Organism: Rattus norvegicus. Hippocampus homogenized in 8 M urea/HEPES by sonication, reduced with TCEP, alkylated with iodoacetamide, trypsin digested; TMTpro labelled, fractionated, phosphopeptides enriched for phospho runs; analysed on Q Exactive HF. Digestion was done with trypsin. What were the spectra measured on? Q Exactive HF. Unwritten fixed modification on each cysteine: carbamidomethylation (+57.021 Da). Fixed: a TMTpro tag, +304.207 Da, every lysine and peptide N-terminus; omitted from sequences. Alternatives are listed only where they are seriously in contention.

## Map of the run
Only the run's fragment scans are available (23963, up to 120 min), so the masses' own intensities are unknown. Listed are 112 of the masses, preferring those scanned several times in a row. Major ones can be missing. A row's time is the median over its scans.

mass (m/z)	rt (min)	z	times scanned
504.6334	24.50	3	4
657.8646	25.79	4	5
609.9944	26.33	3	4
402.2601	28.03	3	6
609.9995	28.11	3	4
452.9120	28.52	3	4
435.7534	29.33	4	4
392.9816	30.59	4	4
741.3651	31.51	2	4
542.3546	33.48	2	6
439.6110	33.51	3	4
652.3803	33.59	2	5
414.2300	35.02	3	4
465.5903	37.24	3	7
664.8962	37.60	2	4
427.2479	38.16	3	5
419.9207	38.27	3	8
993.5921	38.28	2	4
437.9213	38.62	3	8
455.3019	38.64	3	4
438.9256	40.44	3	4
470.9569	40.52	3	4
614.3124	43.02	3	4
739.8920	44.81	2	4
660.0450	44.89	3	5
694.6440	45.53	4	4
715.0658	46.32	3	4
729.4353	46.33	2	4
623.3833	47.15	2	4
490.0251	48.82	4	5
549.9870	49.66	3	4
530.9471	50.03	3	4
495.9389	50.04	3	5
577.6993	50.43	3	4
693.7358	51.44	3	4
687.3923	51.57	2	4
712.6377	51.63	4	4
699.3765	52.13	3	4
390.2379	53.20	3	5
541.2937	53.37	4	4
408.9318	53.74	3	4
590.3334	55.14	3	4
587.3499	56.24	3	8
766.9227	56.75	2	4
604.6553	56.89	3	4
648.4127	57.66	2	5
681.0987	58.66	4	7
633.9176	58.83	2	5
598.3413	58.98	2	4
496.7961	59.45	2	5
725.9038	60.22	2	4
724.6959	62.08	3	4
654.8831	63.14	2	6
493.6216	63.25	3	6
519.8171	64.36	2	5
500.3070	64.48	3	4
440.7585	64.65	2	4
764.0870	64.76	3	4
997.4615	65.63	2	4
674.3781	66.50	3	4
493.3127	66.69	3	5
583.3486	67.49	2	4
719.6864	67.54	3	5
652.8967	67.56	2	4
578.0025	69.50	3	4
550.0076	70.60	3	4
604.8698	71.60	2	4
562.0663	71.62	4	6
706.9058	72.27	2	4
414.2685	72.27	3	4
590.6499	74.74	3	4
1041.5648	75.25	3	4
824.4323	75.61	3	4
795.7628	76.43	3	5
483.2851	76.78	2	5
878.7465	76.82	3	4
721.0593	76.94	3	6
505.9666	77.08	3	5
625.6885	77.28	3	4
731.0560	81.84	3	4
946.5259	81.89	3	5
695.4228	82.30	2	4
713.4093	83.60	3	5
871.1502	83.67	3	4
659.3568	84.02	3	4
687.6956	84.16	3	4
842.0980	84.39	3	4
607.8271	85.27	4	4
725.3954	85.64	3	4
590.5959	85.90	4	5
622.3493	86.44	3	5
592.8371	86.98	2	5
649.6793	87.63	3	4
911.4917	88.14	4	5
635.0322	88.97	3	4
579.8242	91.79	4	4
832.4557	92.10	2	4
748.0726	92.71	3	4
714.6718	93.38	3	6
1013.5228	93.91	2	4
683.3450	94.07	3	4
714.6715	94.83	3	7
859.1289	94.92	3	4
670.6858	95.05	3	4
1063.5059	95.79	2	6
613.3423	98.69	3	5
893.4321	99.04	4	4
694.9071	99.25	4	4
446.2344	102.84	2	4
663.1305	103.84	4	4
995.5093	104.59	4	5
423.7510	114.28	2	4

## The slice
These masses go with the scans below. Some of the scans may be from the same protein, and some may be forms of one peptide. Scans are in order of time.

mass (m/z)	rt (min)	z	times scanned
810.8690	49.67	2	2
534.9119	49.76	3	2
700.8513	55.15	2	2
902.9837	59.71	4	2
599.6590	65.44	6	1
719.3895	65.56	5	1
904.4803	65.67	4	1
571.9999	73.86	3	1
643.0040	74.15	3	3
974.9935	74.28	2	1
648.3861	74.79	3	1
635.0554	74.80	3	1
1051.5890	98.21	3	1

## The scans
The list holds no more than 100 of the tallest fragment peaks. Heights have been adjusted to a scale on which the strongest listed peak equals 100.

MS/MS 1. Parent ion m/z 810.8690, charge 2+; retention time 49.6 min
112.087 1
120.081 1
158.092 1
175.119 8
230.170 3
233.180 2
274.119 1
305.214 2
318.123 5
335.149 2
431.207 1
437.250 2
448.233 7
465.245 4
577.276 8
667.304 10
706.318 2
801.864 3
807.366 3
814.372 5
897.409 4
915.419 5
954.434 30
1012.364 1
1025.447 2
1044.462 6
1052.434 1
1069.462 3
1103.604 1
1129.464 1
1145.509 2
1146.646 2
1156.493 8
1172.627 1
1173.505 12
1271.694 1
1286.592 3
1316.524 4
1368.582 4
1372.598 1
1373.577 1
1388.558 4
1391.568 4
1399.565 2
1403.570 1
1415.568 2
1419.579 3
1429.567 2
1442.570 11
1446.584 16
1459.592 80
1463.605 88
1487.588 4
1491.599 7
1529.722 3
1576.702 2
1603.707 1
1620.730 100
Top candidate: CSDFTEEICR
Conf.: near certain
Protein: Isocitrate dehydrogenase [NAD] subunit alpha, mitochondrial (Idh3a, Q99NA5)
Marked peaks: 175.12 [y1 +R], 335.15 [y2 +C], 448.23 [y3 +I], 577.28 [y4 +E], 706.32 [y5 +E], 807.37 [y6 +T], 954.43 [y7 +F], 1069.46 [y8 +D], 1156.49 [y9 +S], 465.25 [b1 +C], 667.30 [b3 +SD], 814.37 [b4 +F], 915.42 [b5 +T], 1044.46 [b6 +E], 1173.51 [b7 +E], 1286.59 [b8 +I], 158.09 [y1-17], 318.12 [y2-17], 431.21 [y3-17], 1052.43 [y8-17], 897.41 [b5-18], 437.25 [a1], 1145.51 [a7], 801.86 [p-18^2], 1620.73 [p], 112.09 [imm R-17], 120.08 [imm F], 305.21 [whole tag]

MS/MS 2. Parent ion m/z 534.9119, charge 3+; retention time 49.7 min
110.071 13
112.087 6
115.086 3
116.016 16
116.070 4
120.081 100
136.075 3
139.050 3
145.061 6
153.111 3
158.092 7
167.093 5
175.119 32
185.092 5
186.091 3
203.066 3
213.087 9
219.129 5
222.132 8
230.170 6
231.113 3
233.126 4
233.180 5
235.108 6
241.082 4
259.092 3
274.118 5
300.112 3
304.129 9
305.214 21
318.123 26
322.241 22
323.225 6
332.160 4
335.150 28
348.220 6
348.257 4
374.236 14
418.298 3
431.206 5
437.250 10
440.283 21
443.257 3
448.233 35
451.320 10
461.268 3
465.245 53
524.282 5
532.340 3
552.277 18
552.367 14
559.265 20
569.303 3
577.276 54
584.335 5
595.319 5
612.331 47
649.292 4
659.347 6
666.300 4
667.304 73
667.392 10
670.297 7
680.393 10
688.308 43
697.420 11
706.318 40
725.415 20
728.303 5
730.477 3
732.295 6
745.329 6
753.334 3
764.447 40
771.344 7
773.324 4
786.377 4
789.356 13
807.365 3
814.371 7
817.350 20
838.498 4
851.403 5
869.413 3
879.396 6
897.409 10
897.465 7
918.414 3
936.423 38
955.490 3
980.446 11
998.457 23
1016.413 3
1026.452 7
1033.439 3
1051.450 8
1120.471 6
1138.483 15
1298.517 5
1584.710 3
Relative to scan 1, this peptide measures about 18.01 Da lighter. Shared peaks include that scan's b1, b3, b4, y1, y2, y3, y4 and y5. Moved by the same mass: that scan's b5 to 897.41, b6 to 1026.45, y6 to 789.36, y7 to 936.42, y8 to 1051.45.
Top candidate: CSDFT(-h2o)EEICR
Conf.: very likely
Competing matches: CSDFTE(-h2o)EICR (long shot)
Protein: Isocitrate dehydrogenase [NAD] subunit alpha, mitochondrial (Idh3a, Q99NA5)
Marked peaks under the best match: 175.12 [y1 +R], 335.15 [y2 +C], 448.23 [y3 +I], 577.28 [y4 +E], 706.32 [y5 +E], 789.36 [y6 +T(-h2o)], 936.42 [y7 +F], 1051.45 [y8 +D], 1138.48 [y9 +S], 465.25 [b1 +C], 552.28 [b2 +S], 667.30 [b3 +D], 814.37 [b4 +F], 897.41 [b5 +T(-h2o)], 1026.45 [b6 +E], 158.09 [y1-17], 318.12 [y2-17], 431.21 [y3-17], 559.27 [y4-18], 688.31 [y5-18], 771.34 [y6-18], 918.41 [y7-18], 1033.44 [y8-18], 1120.47 [y9-18], 649.29 [b3-18], 879.40 [b5-18], 437.25 [a1], 524.28 [a2], 786.38 [a4], 869.41 [a5], 998.46 [a6], 185.09 [internal T(-h2o)E-28], 203.07 [internal SD], 213.09 [internal T(-h2o)E], 231.11 [internal FT(-h2o)], 241.08 [internal EE-18], 259.09 [internal EE], 112.09 [imm R-17], 120.08 [imm F], 305.21 [whole tag]

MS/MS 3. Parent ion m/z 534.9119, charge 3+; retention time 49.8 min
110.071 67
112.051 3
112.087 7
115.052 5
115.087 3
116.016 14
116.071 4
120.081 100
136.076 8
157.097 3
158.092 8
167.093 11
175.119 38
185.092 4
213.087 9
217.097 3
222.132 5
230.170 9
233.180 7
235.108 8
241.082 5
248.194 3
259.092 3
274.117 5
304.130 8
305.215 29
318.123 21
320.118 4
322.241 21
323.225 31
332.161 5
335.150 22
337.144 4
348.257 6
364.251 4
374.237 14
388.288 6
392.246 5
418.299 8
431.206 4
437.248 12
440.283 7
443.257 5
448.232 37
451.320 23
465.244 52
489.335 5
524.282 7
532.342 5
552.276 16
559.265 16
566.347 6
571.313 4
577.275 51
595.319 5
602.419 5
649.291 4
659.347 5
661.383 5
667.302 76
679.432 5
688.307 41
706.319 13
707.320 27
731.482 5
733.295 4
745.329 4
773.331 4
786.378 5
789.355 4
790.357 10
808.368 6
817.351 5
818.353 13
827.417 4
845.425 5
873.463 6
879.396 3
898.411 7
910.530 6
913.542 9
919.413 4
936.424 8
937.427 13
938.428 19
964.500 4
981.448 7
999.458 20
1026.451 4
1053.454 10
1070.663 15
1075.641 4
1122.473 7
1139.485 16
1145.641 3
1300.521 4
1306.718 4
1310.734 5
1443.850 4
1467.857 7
The same precursor as scan 2 and at about the same time. The peaks in common include that scan's b6, y1, y2, y3, y4, y5, y6 and y7.
Top candidate: CSDFT(-h2o)EEICR
Conf.: very likely
Protein: Isocitrate dehydrogenase [NAD] subunit alpha, mitochondrial (Idh3a, Q99NA5)
Marked peaks: 175.12 [y1 +R], 335.15 [y2 +C], 448.23 [y3 +I], 577.28 [y4 +E], 706.32 [y5 +E], 789.36 [y6 +T(-h2o)], 936.42 [y7 +F], 465.24 [b1 +C], 552.28 [b2 +S], 667.30 [b3 +D], 1026.45 [b6 +FT(-h2o)E], 158.09 [y1-17], 318.12 [y2-17], 431.21 [y3-17], 559.27 [y4-18], 688.31 [y5-18], 649.29 [b3-18], 879.40 [b5-18], 437.25 [a1], 524.28 [a2], 185.09 [internal T(-h2o)E-28], 213.09 [internal T(-h2o)E], 241.08 [internal EE-18], 259.09 [internal EE], 112.09 [imm R-17], 120.08 [imm F], 305.22 [whole tag]

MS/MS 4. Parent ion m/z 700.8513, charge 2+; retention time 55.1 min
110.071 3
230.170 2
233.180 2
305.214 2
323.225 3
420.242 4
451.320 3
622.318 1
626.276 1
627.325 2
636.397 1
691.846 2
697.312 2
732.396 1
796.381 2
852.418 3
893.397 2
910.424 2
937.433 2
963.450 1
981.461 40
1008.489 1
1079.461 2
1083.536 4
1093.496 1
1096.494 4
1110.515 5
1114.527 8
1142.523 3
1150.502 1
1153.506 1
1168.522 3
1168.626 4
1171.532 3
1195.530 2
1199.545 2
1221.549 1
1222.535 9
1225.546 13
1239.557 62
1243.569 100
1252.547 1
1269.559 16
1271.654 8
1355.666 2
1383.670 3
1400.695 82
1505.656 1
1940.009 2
Top candidate: no peptide assigned

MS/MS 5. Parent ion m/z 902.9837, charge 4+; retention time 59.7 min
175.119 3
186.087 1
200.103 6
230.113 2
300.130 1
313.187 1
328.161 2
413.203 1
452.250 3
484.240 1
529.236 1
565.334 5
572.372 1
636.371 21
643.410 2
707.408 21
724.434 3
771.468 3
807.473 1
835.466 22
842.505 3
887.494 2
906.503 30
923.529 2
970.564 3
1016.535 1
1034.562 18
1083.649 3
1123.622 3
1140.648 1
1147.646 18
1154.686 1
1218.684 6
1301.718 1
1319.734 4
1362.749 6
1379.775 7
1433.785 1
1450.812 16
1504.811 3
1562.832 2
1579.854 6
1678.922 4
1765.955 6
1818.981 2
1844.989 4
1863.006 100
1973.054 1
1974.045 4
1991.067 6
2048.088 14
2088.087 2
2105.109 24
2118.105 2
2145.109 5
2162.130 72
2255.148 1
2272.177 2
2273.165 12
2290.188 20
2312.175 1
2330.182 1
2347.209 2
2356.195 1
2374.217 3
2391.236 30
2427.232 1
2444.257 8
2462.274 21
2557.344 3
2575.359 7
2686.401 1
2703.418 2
Top candidate: M(ox)LAAQAQLATQGGGQPSVEAPAAPRPTATQLTR
Conf.: near certain
Protein: Mitochondrial glutamate carrier 1 (Slc25a22, A0A0G2K5L2)
Marked peaks: 175.12 [y1 +R], 887.49 [y8], 1140.65 [y10 +PR], 1379.78 [y13 +PAA], 1450.81 [y14 +A], 1579.85 [y15 +E], 1678.92 [y16 +V], 1765.96 [y17 +S], 1863.01 [y18 +P], 1991.07 [y19 +Q], 2048.09 [y20 +G], 2105.11 [y21 +G], 2162.13 [y22 +G], 2290.19 [y23 +Q], 2391.24 [y24 +T], 2462.27 [y25 +A], 2575.36 [y26 +L], 2703.42 [y27 +Q], 452.25 [b1 +M(ox)], 565.33 [b2 +L], 636.37 [b3 +A], 707.41 [b4 +A], 835.47 [b5 +Q], 906.50 [b6 +A], 1034.56 [b7 +Q], 1147.65 [b8 +L], 1218.68 [b9 +A], 1319.73 [b10 +T], 1504.81 [b12 +QG], 1123.62 [y10-17], 1362.75 [y13-17], 1433.79 [y14-17], 1562.83 [y15-17], 1844.99 [y18-18], 1973.05 [y19-18], 1974.05 [y19-17], 2088.09 [y21-17], 2145.11 [y22-17], 2272.18 [y23-18], 2273.17 [y23-17], 2374.22 [y24-17], 2444.26 [y25-18], 2557.34 [y26-18], 2686.40 [y27-17], 572.37 [b3-64], 643.41 [b4-64], 771.47 [b5-64], 842.51 [b6-64], 970.56 [b7-64], 1083.65 [b8-64], 1154.69 [b9-64], 1301.72 [b10-18], 807.47 [a5], 186.09 [internal QG], 200.10 [internal AQ], 230.11 [internal TQ], 300.13 [internal QGGG], 313.19 [internal AQL], 328.16 [internal QAQ], 413.20 [internal PSVE], 484.24 [internal PSVEA]

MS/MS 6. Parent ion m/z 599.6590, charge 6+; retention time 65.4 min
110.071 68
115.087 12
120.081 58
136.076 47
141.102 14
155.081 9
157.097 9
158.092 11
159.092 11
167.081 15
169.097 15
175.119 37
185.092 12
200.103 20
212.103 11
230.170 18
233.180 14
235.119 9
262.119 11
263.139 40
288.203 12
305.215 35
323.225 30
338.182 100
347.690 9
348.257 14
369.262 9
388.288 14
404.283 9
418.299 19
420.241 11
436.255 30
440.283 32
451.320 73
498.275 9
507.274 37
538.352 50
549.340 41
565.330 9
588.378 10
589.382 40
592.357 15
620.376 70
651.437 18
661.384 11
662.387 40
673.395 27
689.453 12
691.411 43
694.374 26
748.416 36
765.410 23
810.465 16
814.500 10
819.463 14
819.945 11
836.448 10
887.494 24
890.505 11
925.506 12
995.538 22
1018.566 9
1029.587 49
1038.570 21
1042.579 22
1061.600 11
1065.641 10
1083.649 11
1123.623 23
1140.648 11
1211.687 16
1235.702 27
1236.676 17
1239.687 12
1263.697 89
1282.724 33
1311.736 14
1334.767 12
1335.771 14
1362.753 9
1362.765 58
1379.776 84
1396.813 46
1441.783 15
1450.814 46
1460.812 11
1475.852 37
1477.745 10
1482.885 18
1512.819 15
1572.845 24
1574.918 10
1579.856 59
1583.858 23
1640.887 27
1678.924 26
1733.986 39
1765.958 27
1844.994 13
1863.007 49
Against scan 5, this peptide measures about 16.00 Da lighter. Recurring here: scan 5's y8, y10, y13, y14, y15, y16, y17 and y18. Shifted by that mass: that scan's b1 to 436.26, b2 to 549.34, b3 to 620.38, b4 to 691.41, b6 to 890.51.
Top candidate: MLAAQAQLATQGGGQPSVEAPAAPRPTATQLTR
Conf.: near certain
Protein: Mitochondrial glutamate carrier 1 (Slc25a22, A0A0G2K5L2)
Marked peaks: 175.12 [y1 +R], 887.49 [y8], 1140.65 [y10 +PR], 1211.69 [y11 +A], 1282.72 [y12 +A], 1379.78 [y13 +P], 1450.81 [y14 +A], 1579.86 [y15 +E], 1678.92 [y16 +V], 1765.96 [y17 +S], 1863.01 [y18 +P], 436.26 [b1 +M], 549.34 [b2 +L], 620.38 [b3 +A], 691.41 [b4 +A], 890.51 [b6 +QA], 1018.57 [b7 +Q], 158.09 [y1-17], 1123.62 [y10-17], 1362.75 [y13-17], 1844.99 [y18-18], 305.22 [whole tag]

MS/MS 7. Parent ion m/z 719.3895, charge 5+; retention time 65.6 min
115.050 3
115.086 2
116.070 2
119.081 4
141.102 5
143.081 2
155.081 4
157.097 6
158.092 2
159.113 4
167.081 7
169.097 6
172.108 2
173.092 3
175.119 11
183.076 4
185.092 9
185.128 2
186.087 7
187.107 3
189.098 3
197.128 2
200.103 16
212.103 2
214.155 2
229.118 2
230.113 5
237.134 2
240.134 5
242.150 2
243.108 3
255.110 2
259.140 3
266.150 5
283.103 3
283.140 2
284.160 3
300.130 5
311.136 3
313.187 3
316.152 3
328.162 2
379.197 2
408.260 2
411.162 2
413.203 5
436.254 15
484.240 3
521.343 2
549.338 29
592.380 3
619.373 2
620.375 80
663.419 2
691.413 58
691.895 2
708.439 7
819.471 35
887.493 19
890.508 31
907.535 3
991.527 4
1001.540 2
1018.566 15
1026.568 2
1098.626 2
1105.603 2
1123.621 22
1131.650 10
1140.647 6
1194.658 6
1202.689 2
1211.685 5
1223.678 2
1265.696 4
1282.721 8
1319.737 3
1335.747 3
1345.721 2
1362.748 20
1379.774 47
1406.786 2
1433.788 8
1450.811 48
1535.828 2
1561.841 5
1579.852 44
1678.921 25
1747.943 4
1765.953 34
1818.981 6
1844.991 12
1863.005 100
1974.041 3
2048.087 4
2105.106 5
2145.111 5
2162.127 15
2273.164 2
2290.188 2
The same neutral mass as scan 6, in a different charge state and at about the same time. The peaks in common include scan 6's y11, y12, y13, y14, y15, y16, y17 and y18.
Top candidate: MLAAQAQLATQGGGQPSVEAPAAPRPTATQLTR
Conf.: near certain
Protein: Mitochondrial glutamate carrier 1 (Slc25a22, A0A0G2K5L2)
Marked peaks: 175.12 [y1 +R], 887.49 [y8], 1140.65 [y10 +PR], 1211.69 [y11 +A], 1282.72 [y12 +A], 1379.77 [y13 +P], 1450.81 [y14 +A], 1579.85 [y15 +E], 1678.92 [y16 +V], 1765.95 [y17 +S], 1863.01 [y18 +P], 2048.09 [y20 +GQ], 2105.11 [y21 +G], 2162.13 [y22 +G], 2290.19 [y23 +Q], 436.25 [b1 +M], 549.34 [b2 +L], 620.38 [b3 +A], 691.41 [b4 +A], 819.47 [b5 +Q], 890.51 [b6 +A], 1018.57 [b7 +Q], 1131.65 [b8 +L], 1202.69 [b9 +A], 158.09 [y1-17], 259.14 [y2-17], 1026.57 [y9-17], 1123.62 [y10-17], 1194.66 [y11-17], 1265.70 [y12-17], 1362.75 [y13-17], 1433.79 [y14-17], 1561.84 [y15-18], 1747.94 [y17-18], 1844.99 [y18-18], 1974.04 [y19-17], 2145.11 [y22-17], 2273.16 [y23-17], 1001.54 [b7-17], 408.26 [a1], 521.34 [a2], 592.38 [a3], 663.42 [a4], 115.05 [internal GG], 115.09 [internal AA-28], 141.10 [internal AP-28], 143.08 [internal AA], 155.08 [internal AT-18], 157.10 [internal PS-28], 159.11 [internal SV-28], 167.08 [internal PS-18], 169.10 [internal AP], 172.11 [internal AQ-28], 173.09 [internal AT], 185.09 [internal PS], 185.13 [internal LA], 186.09 [internal QG], 187.11 [internal SV], 200.10 [internal AQ], 212.10 [internal TQ-18], 214.16 [internal QL-28], 229.12 [internal VE], 230.11 [internal TQ], 240.13 [internal APA], 242.15 [internal QL], 243.11 [internal QGG], 266.15 [internal PSV-18], 283.14 [internal GQP], 284.16 [internal PSV], 300.13 [internal QGGG], 313.19 [internal AQL], 316.15 [internal SVE], 328.16 [internal QAQ], 413.20 [internal PSVE], 484.24 [internal PSVEA]

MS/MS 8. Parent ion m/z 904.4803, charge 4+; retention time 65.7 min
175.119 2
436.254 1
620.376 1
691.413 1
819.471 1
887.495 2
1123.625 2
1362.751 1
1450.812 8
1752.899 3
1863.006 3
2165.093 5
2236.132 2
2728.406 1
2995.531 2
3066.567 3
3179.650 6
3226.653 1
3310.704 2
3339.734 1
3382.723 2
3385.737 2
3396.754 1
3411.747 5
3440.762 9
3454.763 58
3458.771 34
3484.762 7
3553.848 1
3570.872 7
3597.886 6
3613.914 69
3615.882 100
Top candidate: no confident match

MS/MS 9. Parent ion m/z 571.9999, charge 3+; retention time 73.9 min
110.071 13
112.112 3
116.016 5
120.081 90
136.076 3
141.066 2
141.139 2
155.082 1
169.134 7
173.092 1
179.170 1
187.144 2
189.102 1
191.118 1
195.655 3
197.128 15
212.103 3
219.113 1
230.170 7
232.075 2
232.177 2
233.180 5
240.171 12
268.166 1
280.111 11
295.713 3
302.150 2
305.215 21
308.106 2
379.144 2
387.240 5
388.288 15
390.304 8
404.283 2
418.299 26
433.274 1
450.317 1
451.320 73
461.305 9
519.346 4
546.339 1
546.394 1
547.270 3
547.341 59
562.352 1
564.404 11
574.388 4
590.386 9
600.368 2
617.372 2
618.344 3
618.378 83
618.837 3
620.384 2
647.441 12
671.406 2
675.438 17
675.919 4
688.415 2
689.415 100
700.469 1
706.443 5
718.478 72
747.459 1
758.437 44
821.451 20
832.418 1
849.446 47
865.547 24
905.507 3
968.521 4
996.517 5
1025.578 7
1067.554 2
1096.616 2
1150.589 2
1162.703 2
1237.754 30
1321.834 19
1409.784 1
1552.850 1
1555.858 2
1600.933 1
Top candidate: IEAACFAT(-h2o)IK
Conf.: very likely
Protein: Isocitrate dehydrogenase [NAD] subunit alpha, mitochondrial (Idh3a, Q99NA5)
Marked peaks: 451.32 [y1 +K], 564.40 [y2 +I], 647.44 [y3 +T(-h2o)], 718.48 [y4 +A], 865.55 [y5 +F], 433.27 [y5^2], 1025.58 [y6 +C], 1096.62 [y7 +A], 418.30 [b1 +I], 547.34 [b2 +E], 618.38 [b3 +A], 689.42 [b4 +A], 849.45 [b5 +C], 996.52 [b6 +F], 1067.55 [b7 +A], 1150.59 [b8 +T(-h2o)], 546.39 [y2-18], 700.47 [y4-18], 600.37 [b3-18], 671.41 [b4-18], 390.30 [a1], 519.35 [a2], 590.39 [a3], 821.45 [a5], 968.52 [a6], 155.08 [internal AT(-h2o)], 169.13 [internal T(-h2o)I-28], 191.12 [internal FA-28], 197.13 [internal T(-h2o)I], 219.11 [internal FA], 232.08 [internal AC], 268.17 [internal AT(-h2o)I], 280.11 [internal CF-28], 302.15 [internal FAT(-h2o)], 308.11 [internal CF], 379.14 [internal ACF], 120.08 [imm F], 305.22 [whole tag]

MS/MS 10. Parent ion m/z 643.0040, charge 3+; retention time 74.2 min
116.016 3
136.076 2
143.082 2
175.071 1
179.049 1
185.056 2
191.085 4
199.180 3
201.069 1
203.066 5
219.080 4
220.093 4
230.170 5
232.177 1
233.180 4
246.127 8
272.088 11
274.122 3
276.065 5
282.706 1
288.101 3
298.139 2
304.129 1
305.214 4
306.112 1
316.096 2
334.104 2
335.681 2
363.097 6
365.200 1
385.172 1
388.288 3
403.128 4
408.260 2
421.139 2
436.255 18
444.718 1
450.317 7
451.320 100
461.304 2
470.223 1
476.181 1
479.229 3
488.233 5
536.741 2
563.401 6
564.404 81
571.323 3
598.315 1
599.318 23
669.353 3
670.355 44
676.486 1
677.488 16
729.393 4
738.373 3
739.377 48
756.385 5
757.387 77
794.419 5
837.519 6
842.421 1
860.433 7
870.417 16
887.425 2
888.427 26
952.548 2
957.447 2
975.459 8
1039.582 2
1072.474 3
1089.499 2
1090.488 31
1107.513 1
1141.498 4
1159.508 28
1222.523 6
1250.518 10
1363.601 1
Top candidate: MYASMSDCLIK
Conf.: near certain
Protein: Mitochondrial glutamate carrier 1 (Slc25a22, A0A0G2K5L2)
Marked peaks: 451.32 [y1 +K], 564.40 [y2 +I], 282.71 [y2^2], 677.49 [y3 +L], 837.52 [y4 +C], 952.55 [y5 +D], 1039.58 [y6 +S], 436.26 [b1 +M], 599.32 [b2 +Y], 670.36 [b3 +A], 757.39 [b4 +S], 888.43 [b5 +M], 975.46 [b6 +S], 1090.49 [b7 +D], 1250.52 [b8 +C], 1363.60 [b9 +L], 739.38 [b4-18], 870.42 [b5-18], 957.45 [b6-18], 1072.47 [b7-18], 408.26 [a1], 571.32 [a2], 729.39 [a4], 860.43 [a5], 1222.52 [a8], 175.07 [internal SD-28], 185.06 [internal SD-18], 191.09 [internal SM-28], 201.07 [internal SM-18], 203.07 [internal SD], 219.08 [internal SM], 246.13 [internal CL-28], 274.12 [internal CL], 276.07 [internal DC], 288.10 [internal SMS-18], 306.11 [internal SMS], 316.10 [internal MSD-18], 334.10 [internal MSD], 363.10 [internal SDC], 421.14 [internal SMSD], 476.18 [internal SDCL], 136.08 [imm Y], 305.21 [whole tag]

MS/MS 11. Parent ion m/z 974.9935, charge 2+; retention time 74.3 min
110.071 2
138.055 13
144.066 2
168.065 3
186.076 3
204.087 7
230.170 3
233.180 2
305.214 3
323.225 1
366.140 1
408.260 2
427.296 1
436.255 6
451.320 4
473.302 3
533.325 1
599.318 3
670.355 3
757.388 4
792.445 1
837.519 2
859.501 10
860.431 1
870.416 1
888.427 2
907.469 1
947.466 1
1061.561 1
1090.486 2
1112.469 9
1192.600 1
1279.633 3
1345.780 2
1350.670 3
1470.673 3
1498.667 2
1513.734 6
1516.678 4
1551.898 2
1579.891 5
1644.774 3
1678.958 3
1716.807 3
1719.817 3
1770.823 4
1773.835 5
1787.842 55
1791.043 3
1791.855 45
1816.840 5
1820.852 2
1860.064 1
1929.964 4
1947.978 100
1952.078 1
Top candidate: MYASMSDCLIK, carrying a sodium ion in place of a proton (+21.982 Da) at an undetermined site
Conf.: toss-up
Protein: Mitochondrial glutamate carrier 1 (Slc25a22, A0A0G2K5L2), if the peptide is right
Marked peaks: 451.32 [y1 +K], 837.52 [y4 +CLI], 1061.56 [y6 +SD(na)], 1192.60 [y7 +M], 1279.63 [y8 +S], 1350.67 [y9 +A], 1513.73 [y10 +Y], 436.26 [b1 +M], 599.32 [b2 +Y], 670.36 [b3 +A], 757.39 [b4 +S], 888.43 [b5 +M], 1112.47 [b7 +SD(na)], 1498.67 [b10 +CLI], 870.42 [b5-18], 408.26 [a1], 860.43 [a5], 1470.67 [a10], 305.21 [whole tag]

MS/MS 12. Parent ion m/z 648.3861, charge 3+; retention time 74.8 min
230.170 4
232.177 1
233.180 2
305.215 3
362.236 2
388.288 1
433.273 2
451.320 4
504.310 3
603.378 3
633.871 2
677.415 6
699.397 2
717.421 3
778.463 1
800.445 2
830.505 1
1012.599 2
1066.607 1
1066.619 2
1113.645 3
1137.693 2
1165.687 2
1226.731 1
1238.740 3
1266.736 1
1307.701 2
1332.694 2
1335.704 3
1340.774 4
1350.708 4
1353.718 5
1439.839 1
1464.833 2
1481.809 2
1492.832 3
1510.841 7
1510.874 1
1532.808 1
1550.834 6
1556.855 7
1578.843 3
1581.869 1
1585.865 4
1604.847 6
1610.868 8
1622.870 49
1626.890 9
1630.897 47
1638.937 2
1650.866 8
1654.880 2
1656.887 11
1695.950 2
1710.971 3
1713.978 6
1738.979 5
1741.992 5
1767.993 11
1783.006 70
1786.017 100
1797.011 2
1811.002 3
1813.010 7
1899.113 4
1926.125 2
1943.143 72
Top candidate: unknown

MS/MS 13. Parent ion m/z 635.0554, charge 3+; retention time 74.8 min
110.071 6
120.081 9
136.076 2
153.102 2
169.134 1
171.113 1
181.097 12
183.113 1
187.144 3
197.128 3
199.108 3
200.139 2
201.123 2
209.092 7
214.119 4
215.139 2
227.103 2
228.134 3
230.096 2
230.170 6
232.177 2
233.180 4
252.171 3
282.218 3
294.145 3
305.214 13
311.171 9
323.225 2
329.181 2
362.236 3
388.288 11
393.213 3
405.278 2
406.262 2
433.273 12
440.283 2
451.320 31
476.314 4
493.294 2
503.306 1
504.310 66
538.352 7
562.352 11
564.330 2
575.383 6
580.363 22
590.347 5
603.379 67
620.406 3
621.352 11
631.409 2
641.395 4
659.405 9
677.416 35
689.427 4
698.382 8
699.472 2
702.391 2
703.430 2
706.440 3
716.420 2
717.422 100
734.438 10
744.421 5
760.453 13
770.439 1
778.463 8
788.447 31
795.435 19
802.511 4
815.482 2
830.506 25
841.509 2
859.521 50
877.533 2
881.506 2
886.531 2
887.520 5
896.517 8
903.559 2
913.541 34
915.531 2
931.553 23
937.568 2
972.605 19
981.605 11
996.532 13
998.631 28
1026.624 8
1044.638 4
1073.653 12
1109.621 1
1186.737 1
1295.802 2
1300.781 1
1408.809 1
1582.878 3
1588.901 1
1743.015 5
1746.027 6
Top candidate: GAAVNLTLVT(-h2o)PEK
Conf.: very likely
Protein: Mitochondrial glutamate carrier 1 (Slc25a22, A0A0G2K5L2) (or a close relative)
Marked peaks: 451.32 [y1 +K], 580.36 [y2 +E], 677.42 [y3 +P], 760.45 [y4 +T(-h2o)], 859.52 [y5 +V], 972.61 [y6 +L], 1073.65 [y7 +T], 1186.74 [y8 +L], 1300.78 [y9 +N], 362.24 [b1 +G], 433.27 [b2 +A], 504.31 [b3 +A], 603.38 [b4 +V], 717.42 [b5 +N], 830.51 [b6 +L], 931.55 [b7 +T], 1044.64 [b8 +L], 562.35 [y2-18], 659.41 [y3-18], 841.51 [y5-18], 913.54 [b7-18], 1026.62 [b8-18], 405.28 [a2], 476.31 [a3], 575.38 [a4], 689.43 [a5], 802.51 [a6], 903.56 [a7], 153.10 [internal T(-h2o)P-28], 171.11 [internal AV], 181.10 [internal T(-h2o)P], 183.11 [internal VT(-h2o)], 187.14 [internal LT-28], 197.13 [internal LT-18], 199.11 [internal PE-28], 200.14 [internal NL-28], 209.09 [internal PE-18], 214.12 [internal VN], 215.14 [internal LT], 227.10 [internal PE], 228.13 [internal NL], 311.17 [internal NLT-18], 329.18 [internal NLT], 305.21 [whole tag]

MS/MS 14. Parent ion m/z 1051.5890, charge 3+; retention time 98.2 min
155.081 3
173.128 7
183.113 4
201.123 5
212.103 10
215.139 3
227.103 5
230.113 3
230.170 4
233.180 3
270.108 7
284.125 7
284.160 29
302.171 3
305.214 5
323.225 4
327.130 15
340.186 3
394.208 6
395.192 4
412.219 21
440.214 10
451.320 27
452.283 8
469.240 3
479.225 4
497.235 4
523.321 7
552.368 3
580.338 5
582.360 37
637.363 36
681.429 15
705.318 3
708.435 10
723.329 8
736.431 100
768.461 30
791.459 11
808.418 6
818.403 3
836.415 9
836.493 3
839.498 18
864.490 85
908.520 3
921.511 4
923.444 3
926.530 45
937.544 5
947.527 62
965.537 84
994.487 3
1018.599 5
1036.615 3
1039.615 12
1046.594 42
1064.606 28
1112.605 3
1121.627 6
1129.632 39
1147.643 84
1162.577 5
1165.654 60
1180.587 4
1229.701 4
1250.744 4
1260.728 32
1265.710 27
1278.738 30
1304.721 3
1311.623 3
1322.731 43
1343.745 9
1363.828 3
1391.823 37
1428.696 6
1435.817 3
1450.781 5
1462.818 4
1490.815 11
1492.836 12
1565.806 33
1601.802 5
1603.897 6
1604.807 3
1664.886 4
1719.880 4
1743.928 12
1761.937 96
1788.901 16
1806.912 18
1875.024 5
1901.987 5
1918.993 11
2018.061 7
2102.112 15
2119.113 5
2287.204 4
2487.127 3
Top candidate: FAGGVQTVTLIPGDGIGPEISASVMK
Conf.: near certain
Protein: Isocitrate dehydrogenase [NAD] subunit alpha, mitochondrial (Idh3a, Q99NA5)
Marked peaks: 451.32 [y1 +K], 582.36 [y2 +M], 681.43 [y3 +V], 768.46 [y4 +S], 839.50 [y5 +A], 926.53 [y6 +S], 1039.62 [y7 +I], 1265.71 [y9 +PE], 1322.73 [y10 +G], 1435.82 [y11 +I], 1492.84 [y12 +G], 1664.89 [y14 +GD], 1761.94 [y15 +P], 1875.02 [y16 +I], 452.28 [b1 +F], 523.32 [b2 +A], 580.34 [b3 +G], 637.36 [b4 +G], 736.43 [b5 +V], 864.49 [b6 +Q], 965.54 [b7 +T], 1064.61 [b8 +V], 1165.65 [b9 +T], 1278.74 [b10 +L], 1391.82 [b11 +I], 908.52 [y6-18], 1304.72 [y10-18], 1743.93 [y15-18], 947.53 [b7-18], 1046.59 [b8-18], 1147.64 [b9-18], 1260.73 [b10-18], 708.44 [a5], 836.49 [a6], 937.54 [a7], 1036.62 [a8], 1250.74 [a10], 1363.83 [a11], 155.08 [internal PG], 173.13 [internal TV-28], 183.11 [internal TV-18], 201.12 [internal TV], 212.10 [internal QT-18], 215.14 [internal TL], 227.10 [internal PE], 230.11 [internal QT], 270.11 [internal PGD], 284.13 [internal GPE], 284.16 [internal TVT-18], 302.17 [internal TVT], 327.13 [internal PGDG], 340.19 [internal PEI], 440.21 [internal PGDGI], 497.24 [internal PGDGIG], 305.21 [whole tag]

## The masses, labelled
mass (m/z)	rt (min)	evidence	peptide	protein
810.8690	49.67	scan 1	CSDFTEEICR	Idh3a
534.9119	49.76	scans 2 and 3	CSDFT(-h2o)EEICR	Idh3a
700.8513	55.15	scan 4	unassigned	-
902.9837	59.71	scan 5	M(ox)LAAQAQLATQGGGQPSVEAPAAPRPTATQLTR	Slc25a22
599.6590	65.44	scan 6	MLAAQAQLATQGGGQPSVEAPAAPRPTATQLTR	Slc25a22
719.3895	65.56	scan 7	MLAAQAQLATQGGGQPSVEAPAAPRPTATQLTR	Slc25a22
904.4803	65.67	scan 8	unassigned	-
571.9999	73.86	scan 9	IEAACFAT(-h2o)IK	Idh3a
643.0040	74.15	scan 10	MYASMSDCLIK	Slc25a22
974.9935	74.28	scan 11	MYASMSDCLIK with a sodium ion in place of a proton (+21.982 Da); the site is not settled (only a guess)	Slc25a22, if the peptide is right
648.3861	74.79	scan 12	unassigned	-
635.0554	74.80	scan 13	GAAVNLTLVT(-h2o)PEK	Slc25a22 (or a close relative)
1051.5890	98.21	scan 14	FAGGVQTVTLIPGDGIGPEISASVMK	Idh3a

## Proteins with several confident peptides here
- Scans 1, 2, 3, 9 and 14: 3 peptides of Isocitrate dehydrogenase [NAD] subunit alpha, mitochondrial (Idh3a, Q99NA5). These scans cover residues 27-52, 327-336 and 351-360 of its 366 residues.
- Scans 5, 6, 7, 10 and 13: 3 peptides of Mitochondrial glutamate carrier 1 (Slc25a22, A0A0G2K5L2). These scans cover residues 45-55, 68-80 and 143-175 of its 323 residues. 1 of the peptides could also come from a close relative. Scan 11 may belong here too.